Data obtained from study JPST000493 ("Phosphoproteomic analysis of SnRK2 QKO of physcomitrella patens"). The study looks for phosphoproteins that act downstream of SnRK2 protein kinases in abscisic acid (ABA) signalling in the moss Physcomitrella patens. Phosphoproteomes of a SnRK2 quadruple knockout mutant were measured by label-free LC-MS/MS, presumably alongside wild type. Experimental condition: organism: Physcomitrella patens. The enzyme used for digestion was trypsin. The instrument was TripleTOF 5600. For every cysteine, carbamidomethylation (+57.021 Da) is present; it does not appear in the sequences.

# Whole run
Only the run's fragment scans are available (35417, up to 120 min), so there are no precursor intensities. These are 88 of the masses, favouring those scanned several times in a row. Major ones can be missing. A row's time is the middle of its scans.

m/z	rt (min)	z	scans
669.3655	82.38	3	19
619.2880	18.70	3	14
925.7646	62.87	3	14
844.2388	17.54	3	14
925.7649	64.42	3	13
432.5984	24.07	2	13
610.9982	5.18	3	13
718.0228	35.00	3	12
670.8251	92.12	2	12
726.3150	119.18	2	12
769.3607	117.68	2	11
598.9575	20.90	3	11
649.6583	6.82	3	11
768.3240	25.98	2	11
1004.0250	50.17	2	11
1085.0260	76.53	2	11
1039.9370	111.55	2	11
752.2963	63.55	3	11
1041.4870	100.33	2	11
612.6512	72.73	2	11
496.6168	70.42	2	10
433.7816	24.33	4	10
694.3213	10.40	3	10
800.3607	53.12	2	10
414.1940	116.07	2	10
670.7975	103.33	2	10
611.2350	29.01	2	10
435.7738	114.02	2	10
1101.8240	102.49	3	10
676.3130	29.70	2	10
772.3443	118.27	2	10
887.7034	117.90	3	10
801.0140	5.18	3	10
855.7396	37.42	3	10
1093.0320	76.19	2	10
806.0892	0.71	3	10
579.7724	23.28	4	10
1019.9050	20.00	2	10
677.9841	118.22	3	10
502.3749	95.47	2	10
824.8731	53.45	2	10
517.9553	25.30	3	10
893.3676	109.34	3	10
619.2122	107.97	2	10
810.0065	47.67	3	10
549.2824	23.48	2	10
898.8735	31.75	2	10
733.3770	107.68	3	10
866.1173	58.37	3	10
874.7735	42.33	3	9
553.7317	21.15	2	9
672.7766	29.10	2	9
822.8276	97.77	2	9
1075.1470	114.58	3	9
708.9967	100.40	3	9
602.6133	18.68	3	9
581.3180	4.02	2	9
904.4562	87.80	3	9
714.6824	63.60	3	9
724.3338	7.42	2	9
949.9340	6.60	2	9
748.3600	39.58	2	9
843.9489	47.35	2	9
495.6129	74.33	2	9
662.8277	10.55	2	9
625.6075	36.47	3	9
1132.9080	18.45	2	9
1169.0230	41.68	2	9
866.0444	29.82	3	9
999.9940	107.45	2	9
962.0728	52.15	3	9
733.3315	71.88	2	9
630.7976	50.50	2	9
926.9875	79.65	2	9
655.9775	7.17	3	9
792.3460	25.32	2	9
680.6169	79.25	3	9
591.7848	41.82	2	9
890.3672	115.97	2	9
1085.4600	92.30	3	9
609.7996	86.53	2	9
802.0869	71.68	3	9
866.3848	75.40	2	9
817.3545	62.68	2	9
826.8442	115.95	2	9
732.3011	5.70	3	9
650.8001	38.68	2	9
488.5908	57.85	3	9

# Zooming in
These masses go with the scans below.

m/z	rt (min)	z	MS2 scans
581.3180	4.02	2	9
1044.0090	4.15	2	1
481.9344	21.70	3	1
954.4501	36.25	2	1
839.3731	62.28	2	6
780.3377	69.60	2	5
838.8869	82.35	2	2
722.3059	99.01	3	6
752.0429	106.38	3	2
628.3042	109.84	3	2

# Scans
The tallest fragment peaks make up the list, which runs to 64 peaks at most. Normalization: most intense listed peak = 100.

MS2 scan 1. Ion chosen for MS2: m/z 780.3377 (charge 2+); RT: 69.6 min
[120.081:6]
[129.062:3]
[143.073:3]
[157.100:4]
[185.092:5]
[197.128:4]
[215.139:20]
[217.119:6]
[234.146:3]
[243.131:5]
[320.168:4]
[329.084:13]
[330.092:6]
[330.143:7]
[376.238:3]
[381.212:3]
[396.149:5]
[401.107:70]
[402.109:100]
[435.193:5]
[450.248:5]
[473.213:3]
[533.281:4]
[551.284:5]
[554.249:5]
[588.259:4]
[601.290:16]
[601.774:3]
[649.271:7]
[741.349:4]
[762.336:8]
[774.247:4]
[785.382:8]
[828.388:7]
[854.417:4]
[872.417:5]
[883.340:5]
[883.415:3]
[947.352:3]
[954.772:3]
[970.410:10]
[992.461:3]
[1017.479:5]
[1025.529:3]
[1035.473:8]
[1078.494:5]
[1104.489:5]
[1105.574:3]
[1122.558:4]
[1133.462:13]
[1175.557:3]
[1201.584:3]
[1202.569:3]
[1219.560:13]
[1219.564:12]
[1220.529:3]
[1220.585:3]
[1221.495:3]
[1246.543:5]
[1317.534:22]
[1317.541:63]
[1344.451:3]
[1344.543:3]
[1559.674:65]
Annotated peaks:
| m/z | ion |
|---|---|
| 234.146 | y2 +SK |
| 381.212 | y3 +F |
| 649.271 | y5 +TS[Phospho] |
| 970.410 | y8 +SSF |
| 1133.462 | y9 +Y |
| 1317.541 | y11 +PS |
| 243.131 | b2 +EI |
| 217.119 | y2-NH3 |
| 551.284 | y5-H3PO4 |
| 785.382 | y7-H3PO4 |
| 872.417 | y8-H3PO4 |
| 1035.473 | y9-H3PO4 |
| 1219.564 | y11-H3PO4 |
| 215.139 | a2 |
| 1559.674 | parent |
| 402.109 | int(S[Phospho]FS) |
| 120.081 | immonium F |
Potential peptides:
  EIPSYSSFTS[Phospho]FSK - 0.50
  EIPSYSSFT[Phospho]SFSK - 0.45
The fragments leave the site open.

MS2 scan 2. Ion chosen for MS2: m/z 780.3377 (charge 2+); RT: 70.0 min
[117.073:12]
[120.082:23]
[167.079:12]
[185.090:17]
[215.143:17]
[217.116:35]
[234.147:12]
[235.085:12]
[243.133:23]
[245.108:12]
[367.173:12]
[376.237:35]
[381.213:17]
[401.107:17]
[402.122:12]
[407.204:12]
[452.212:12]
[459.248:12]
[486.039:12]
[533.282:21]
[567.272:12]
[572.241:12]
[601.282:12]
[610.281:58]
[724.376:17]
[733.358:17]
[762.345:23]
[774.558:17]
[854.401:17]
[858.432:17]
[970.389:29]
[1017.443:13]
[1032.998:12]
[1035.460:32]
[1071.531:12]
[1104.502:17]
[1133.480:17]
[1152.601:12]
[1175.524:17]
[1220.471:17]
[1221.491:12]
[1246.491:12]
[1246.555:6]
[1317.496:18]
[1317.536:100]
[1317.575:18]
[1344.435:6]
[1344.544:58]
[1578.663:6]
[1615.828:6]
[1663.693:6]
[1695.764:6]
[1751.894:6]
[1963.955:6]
Annotated peaks:
| m/z | ion |
|---|---|
| 234.147 | y2 +SK |
| 381.213 | y3 +F |
| 970.389 | y8 |
| 1220.471 | y10 +SY |
| 1317.536 | y11 +P |
| 243.133 | b2 +EI |
| 217.116 | y2-NH3 |
| 610.281 | y11-H3PO4^2 |
| 120.082 | immonium F |
Potential peptides:
  EIPSYS[Phospho]SFTSFSK - 0.35
  EIPSYSS[Phospho]FTSFSK - 0.25
  EIPSYSSFTS[Phospho]FSK - 0.25
  EIPSYSSFT[Phospho]SFSK - 0.15
The fragments leave the site open.

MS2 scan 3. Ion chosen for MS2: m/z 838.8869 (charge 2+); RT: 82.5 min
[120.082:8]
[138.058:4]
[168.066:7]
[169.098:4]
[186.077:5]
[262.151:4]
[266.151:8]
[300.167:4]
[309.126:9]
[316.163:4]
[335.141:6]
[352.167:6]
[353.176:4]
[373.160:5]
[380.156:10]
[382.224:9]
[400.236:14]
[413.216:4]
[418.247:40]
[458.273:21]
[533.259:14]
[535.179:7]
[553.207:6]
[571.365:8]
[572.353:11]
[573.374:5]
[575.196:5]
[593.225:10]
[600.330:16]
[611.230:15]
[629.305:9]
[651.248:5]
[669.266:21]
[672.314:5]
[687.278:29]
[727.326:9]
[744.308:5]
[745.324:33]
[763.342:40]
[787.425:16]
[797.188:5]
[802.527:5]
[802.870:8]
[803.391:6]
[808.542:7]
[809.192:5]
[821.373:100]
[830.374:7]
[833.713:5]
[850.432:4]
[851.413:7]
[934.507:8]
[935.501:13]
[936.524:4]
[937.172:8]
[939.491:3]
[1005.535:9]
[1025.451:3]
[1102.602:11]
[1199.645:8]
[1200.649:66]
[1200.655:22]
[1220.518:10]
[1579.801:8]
Annotated peaks:
| m/z | ion |
|---|---|
| 262.151 | y2 +SR |
| 458.273 | y4 +PV |
| 571.365 | y5 +L |
| 787.425 | y7 +TD |
| 934.507 | y8 +F |
| 1005.535 | y9 +A |
| 1102.602 | y10 +P |
| 1199.645 | y11 +P |
| 600.330 | y11^2 |
| 575.196 | b5 |
| 309.126 | b3-H3PO4 |
| 380.156 | b4-H3PO4 |
| 830.374 | parent-NH3^2 |
| 120.082 | immonium F |
Potential peptides:
  [Gln->pyro-Glu]-QQS[Phospho]APPAFTDLPVSR - 0.99

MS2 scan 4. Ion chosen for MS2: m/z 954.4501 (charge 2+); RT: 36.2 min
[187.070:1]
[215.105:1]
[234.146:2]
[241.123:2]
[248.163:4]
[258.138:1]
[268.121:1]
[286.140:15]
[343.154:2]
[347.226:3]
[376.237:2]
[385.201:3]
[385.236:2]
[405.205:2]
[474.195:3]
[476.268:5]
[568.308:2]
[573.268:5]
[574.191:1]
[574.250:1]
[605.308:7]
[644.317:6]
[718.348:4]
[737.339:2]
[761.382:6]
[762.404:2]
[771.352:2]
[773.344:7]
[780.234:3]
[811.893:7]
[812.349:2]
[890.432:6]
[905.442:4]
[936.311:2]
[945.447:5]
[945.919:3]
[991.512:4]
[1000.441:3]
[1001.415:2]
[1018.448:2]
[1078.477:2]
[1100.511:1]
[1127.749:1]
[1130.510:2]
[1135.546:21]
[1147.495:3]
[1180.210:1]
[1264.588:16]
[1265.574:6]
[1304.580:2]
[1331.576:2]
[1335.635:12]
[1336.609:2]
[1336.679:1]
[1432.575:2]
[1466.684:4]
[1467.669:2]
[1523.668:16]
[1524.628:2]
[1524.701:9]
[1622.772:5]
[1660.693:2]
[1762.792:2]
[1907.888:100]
Annotated peaks:
| m/z | ion |
|---|---|
| 248.163 | y2 +TK |
| 347.226 | y3 +V |
| 476.268 | y4 +E |
| 605.308 | y5 +E |
| 890.432 | y8 +EGV |
| 991.512 | y9 +T |
| 1135.546 | y11 +GS |
| 1264.588 | y12 +E |
| 1335.635 | y13 +A |
| 1466.684 | y14 +M |
| 1523.668 | y15 +G |
| 1622.772 | y16 +V |
| 811.893 | y16^2 |
| 187.070 | b2 +DA |
| 286.140 | b3 +V |
| 385.201 | b4 +V |
| 573.268 | b6 +GM |
| 644.317 | b7 +A |
| 773.344 | b8 +E |
| 1018.448 | b11 +GST |
| 1147.495 | b12 +E |
| 812.349 | b9-H2O |
| 1000.441 | b11-H2O |
| 945.447 | parent-H2O^2 |
| 945.919 | parent-NH3^2 |
| 1907.888 | parent |
Potential peptides:
  DAVVGMAEGSTEGVEEVTK - 0.99

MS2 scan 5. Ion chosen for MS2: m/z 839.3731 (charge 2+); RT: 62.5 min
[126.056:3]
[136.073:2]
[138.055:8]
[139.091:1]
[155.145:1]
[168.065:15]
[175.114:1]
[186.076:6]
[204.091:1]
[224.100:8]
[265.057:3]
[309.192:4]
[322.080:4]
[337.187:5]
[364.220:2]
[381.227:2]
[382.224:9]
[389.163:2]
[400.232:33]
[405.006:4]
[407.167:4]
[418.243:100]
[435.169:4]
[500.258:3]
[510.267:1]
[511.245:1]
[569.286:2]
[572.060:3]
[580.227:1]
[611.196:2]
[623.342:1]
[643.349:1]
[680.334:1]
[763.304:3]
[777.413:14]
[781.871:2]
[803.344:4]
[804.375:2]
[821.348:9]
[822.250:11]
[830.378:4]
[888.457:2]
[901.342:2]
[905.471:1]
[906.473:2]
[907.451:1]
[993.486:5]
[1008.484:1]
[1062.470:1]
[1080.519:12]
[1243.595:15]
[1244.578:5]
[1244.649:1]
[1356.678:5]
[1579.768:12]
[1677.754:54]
Annotated peaks:
| m/z | ion |
|---|---|
| 623.342 | y5 |
| 777.413 | y7 +PG |
| 906.473 | y8 +E |
| 993.486 | y9 +S |
| 1080.519 | y10 +S |
| 1243.595 | y11 +Y |
| 1356.678 | y12 +L |
| 265.057 | b2 +S[Phospho]P |
| 322.080 | b3 +G |
| 435.169 | b4 +L |
| 901.342 | b8 |
| 888.457 | y8-H2O |
| 224.100 | b3-H3PO4 |
| 337.187 | b4-H3PO4 |
| 500.258 | b5-H3PO4 |
| 580.227 | b5-H2O |
| 803.344 | b8-H3PO4 |
| 830.378 | parent-H2O^2 |
| 1677.754 | parent |
| 136.073 | immonium Y |
Potential peptides:
  S[Phospho]PGLYSSEPGLESFK - 0.99

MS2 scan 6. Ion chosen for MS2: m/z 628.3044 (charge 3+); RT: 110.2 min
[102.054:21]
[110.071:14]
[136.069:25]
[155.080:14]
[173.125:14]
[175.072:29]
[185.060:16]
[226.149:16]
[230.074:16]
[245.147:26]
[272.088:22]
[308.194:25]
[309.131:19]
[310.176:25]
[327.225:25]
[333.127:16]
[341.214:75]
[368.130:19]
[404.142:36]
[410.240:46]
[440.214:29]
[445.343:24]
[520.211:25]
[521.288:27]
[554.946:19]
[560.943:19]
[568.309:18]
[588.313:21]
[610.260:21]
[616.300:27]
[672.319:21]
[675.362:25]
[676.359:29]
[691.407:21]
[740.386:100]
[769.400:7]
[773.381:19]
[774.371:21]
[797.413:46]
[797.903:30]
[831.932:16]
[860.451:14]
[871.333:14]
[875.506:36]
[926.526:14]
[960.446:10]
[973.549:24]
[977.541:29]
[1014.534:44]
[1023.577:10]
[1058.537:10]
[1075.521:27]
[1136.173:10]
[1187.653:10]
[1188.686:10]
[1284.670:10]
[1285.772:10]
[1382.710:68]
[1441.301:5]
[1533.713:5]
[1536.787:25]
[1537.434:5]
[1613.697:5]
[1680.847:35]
Annotated peaks:
| m/z | ion |
|---|---|
| 1075.521 | y10 |
| 1382.710 | y13 +PPL |
| 740.386 | y14^2 +P |
| 1536.787 | y15 +G |
| 797.413 | y16^2 +G |
| 1680.847 | y17 +S |
| 404.142 | b5 |
| 410.240 | y4-H3PO4 |
| 977.541 | y10-H3PO4 |
| 272.088 | b3-H2O |
| 175.072 | a2 |
| 440.214 | int(PASPS) |
| 568.309 | int(PASPSK) |
Potential peptides:
  DSSGGPPPLPASPSKS[Phospho]PPK - 0.70
  DSSGGPPPLPAS[Phospho]PSKSPPK - 0.10
  DSSGGPPPLPASPS[Phospho]KSPPK - 0.05
The fragments leave the site open.

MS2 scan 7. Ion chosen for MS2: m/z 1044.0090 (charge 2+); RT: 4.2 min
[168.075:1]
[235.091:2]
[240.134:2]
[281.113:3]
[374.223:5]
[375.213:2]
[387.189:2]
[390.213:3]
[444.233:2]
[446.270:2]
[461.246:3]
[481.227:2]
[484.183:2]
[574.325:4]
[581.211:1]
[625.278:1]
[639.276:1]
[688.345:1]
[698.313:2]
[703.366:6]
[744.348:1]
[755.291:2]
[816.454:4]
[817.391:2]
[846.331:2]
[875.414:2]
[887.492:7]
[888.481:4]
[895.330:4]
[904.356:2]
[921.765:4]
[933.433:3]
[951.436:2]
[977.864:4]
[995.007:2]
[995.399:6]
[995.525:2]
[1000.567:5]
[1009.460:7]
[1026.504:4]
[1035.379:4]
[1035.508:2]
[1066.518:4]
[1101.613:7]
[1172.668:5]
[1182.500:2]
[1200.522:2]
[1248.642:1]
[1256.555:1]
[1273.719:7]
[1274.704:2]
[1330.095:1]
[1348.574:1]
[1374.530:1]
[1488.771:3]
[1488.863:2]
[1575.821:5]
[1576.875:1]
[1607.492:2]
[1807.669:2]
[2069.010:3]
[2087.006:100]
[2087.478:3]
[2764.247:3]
Annotated peaks:
| m/z | ion |
|---|---|
| 390.213 | y3 +SQR |
| 461.246 | y4 +A |
| 574.325 | y5 +I |
| 703.366 | y6 +E |
| 816.454 | y7 +L |
| 887.492 | y8 +A |
| 1000.567 | y9 +L |
| 1101.613 | y10 +T |
| 1172.668 | y11 +A |
| 1273.719 | y12 +T |
| 1575.821 | y15 +SSQ |
| 1200.522 | b12 |
| 1182.500 | b12-H2O |
| 995.007 | parent-H3PO4^2 |
| 1035.508 | parent-NH3^2 |
| 2087.006 | parent |
Potential peptides:
  S[Phospho]SSGLSSQTATLALEIASQR - 0.60
  SSS[Phospho]GLSSQTATLALEIASQR - 0.25
  SS[Phospho]SGLSSQTATLALEIASQR - 0.10
The fragments leave the site open.

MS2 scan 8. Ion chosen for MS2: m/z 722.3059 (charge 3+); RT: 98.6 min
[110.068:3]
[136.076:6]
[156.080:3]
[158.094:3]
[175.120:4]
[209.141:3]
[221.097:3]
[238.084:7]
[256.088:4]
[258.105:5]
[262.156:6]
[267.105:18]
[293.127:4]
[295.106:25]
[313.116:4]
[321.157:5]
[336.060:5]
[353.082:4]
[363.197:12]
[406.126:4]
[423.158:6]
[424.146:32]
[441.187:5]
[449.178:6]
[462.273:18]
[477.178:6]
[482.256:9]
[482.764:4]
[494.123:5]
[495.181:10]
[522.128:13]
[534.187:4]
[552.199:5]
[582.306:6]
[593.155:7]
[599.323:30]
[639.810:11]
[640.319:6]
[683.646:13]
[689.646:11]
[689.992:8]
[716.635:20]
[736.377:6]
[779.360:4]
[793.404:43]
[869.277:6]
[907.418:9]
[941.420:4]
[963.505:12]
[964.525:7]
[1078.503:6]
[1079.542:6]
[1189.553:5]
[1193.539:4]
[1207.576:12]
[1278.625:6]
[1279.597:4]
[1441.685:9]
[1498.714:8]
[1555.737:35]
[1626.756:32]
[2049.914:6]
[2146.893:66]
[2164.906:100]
Annotated peaks:
| m/z | ion |
|---|---|
| 175.120 | y1 +R |
| 262.156 | y2 +S |
| 363.197 | y3 +T |
| 462.273 | y4 +V |
| 599.323 | y5 +H |
| 736.377 | y6 +H |
| 793.404 | y7 +G |
| 963.505 | y9 +GI |
| 482.256 | y9^2 |
| 1207.576 | y11 +ED |
| 1278.625 | y12 +A |
| 639.810 | y12^2 |
| 1441.685 | y13 +Y |
| 1498.714 | y14 +G |
| 1555.737 | y15 +G |
| 1626.756 | y16 +A |
| 353.082 | b3 +QGS[Phospho] |
| 582.306 | y5-NH3 |
| 1189.553 | y11-H2O |
| 941.420 | y19-H3PO4^2 |
| 336.060 | b3-NH3 |
| 522.128 | b5-NH3 |
| 593.155 | b6-NH3 |
| 869.277 | b9-H2O |
| 158.094 | a2 |
| 689.646 | parent-H3PO4^3 |
| 716.635 | parent-NH3^3 |
| 2164.906 | parent |
| 136.076 | immonium Y |
Potential peptides:
  QGS[Phospho]GEAGGYAEDGIGHHVTSR - 0.99

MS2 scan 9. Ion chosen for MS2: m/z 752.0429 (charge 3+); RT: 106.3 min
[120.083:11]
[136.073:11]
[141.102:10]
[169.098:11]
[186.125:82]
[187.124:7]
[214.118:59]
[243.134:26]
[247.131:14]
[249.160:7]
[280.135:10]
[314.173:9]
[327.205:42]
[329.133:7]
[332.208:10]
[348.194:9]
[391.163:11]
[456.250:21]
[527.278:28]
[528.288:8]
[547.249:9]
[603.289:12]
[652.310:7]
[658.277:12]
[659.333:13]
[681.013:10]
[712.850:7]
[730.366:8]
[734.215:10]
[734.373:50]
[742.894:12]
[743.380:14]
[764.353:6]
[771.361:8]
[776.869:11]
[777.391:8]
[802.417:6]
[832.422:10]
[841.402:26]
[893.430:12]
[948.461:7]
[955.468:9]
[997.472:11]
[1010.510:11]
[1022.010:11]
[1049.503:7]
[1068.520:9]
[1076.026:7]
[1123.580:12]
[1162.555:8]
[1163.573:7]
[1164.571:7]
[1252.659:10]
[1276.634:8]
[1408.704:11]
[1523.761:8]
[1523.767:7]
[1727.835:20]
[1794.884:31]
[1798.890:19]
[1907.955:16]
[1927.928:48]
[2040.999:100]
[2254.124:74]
Annotated peaks:
| m/z | ion |
|---|---|
| 247.131 | y2 +ID |
| 802.417 | y7 |
| 1010.510 | y9 +HA |
| 1123.580 | y10 +I |
| 1408.704 | y13 +GVE |
| 1727.835 | y16 +GFD |
| 1798.890 | y17 +A |
| 1927.928 | y18 +E |
| 2040.999 | y19 +I |
| 681.013 | y19^3 |
| 214.118 | b2 +NV |
| 327.205 | b3 +I |
| 456.250 | b4 +E |
| 527.278 | b5 +A |
| 1523.761 | b15 |
| 955.468 | y18-H2O^2 |
| 186.125 | a2 |
| 2254.124 | parent |
| 243.134 | int(IE) |
| 314.173 | int(IEA) |
| 348.194 | int(AYL) |
| 391.163 | int(AGFD) |
| 120.083 | immonium F |
| 136.073 | immonium Y |
Potential peptides:
  NVIEAGFDGVEIHAAHAYLID - 0.99

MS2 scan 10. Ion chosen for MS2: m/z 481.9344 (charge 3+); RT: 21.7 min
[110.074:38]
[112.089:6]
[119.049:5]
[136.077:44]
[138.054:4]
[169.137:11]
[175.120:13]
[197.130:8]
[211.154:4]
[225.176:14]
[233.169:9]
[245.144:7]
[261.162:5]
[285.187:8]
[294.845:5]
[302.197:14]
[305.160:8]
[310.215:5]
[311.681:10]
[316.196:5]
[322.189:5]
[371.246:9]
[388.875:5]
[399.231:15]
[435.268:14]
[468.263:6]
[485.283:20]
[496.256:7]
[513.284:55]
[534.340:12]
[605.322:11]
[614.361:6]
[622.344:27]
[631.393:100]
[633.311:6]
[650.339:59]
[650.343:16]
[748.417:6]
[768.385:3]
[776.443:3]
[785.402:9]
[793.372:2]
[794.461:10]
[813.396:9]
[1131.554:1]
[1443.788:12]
Annotated peaks:
| m/z | ion |
|---|---|
| 175.120 | y1 +R |
| 322.189 | y2 +F |
| 435.268 | y3 +L |
| 534.340 | y4 +V |
| 631.393 | y5 +P |
| 316.196 | y5^2 |
| 794.461 | y6 +Y |
| 399.231 | b3 +RLE |
| 513.284 | b4 +N |
| 650.339 | b5 +H |
| 813.396 | b6 +Y |
| 305.160 | y2-NH3 |
| 614.361 | y5-NH3 |
| 496.256 | b4-NH3 |
| 633.311 | b5-NH3 |
| 371.246 | a3 |
| 485.283 | a4 |
| 622.344 | a5 |
| 785.402 | a6 |
| 1443.788 | parent |
| 197.130 | int(PV) |
| 261.162 | int(LF) |
| 310.215 | int(PVL) |
| 110.074 | immonium H |
| 136.077 | immonium Y |
Potential peptides:
  RLENHYPVLFR - 0.99

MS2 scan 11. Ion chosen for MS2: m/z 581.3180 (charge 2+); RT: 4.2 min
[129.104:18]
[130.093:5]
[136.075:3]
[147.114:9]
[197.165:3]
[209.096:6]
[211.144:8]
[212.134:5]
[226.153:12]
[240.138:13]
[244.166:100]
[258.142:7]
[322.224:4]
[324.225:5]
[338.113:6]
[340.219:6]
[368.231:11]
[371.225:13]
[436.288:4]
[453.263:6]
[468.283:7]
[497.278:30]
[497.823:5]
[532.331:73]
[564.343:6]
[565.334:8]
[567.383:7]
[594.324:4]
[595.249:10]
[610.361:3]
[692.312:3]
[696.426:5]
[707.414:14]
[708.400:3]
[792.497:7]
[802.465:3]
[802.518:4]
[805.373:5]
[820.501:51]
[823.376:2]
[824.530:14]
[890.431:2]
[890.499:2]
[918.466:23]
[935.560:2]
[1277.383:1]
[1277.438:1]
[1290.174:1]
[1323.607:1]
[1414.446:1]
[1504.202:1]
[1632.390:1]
Annotated peaks:
| m/z | ion |
|---|---|
| 147.114 | y1 +K |
| 244.166 | y2 +P |
| 567.383 | y5 +PLI |
| 696.426 | y6 +E |
| 824.530 | y7 +K |
| 497.823 | y9^2 +GI |
| 338.113 | b3 +S[Phospho]GI |
| 595.249 | b5 +KE |
| 692.312 | b6 +P |
| 805.373 | b7 +L |
| 918.466 | b8 +I |
| 129.104 | y1-H2O |
| 340.219 | y3-NH3 |
| 240.138 | b3-H3PO4 |
| 368.231 | b4-H3PO4 |
| 497.278 | b5-H3PO4 |
| 594.324 | b6-H3PO4 |
| 707.414 | b7-H3PO4 |
| 820.501 | b8-H3PO4 |
| 532.331 | parent-H3PO4^2 |
| 211.144 | int(PL) |
| 468.283 | int(IKEP) |
Potential peptides:
  S[Phospho]GIKEPLIPK - 0.99

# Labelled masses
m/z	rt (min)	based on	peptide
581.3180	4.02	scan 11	S[Phospho]GIKEPLIPK
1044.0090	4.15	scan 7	S[Phospho]SSGLSSQTATLALEIASQR (site uncertain)
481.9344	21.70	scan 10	RLENHYPVLFR
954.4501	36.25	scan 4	DAVVGMAEGSTEGVEEVTK
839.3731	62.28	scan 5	S[Phospho]PGLYSSEPGLESFK
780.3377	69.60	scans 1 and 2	EIPSYSSFTS[Phospho]FSK (site uncertain)
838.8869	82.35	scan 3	[Gln->pyro-Glu]-QQS[Phospho]APPAFTDLPVSR
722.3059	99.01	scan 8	QGS[Phospho]GEAGGYAEDGIGHHVTSR
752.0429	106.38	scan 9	NVIEAGFDGVEIHAAHAYLID
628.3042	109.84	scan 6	DSSGGPPPLPASPSKS[Phospho]PPK (site uncertain)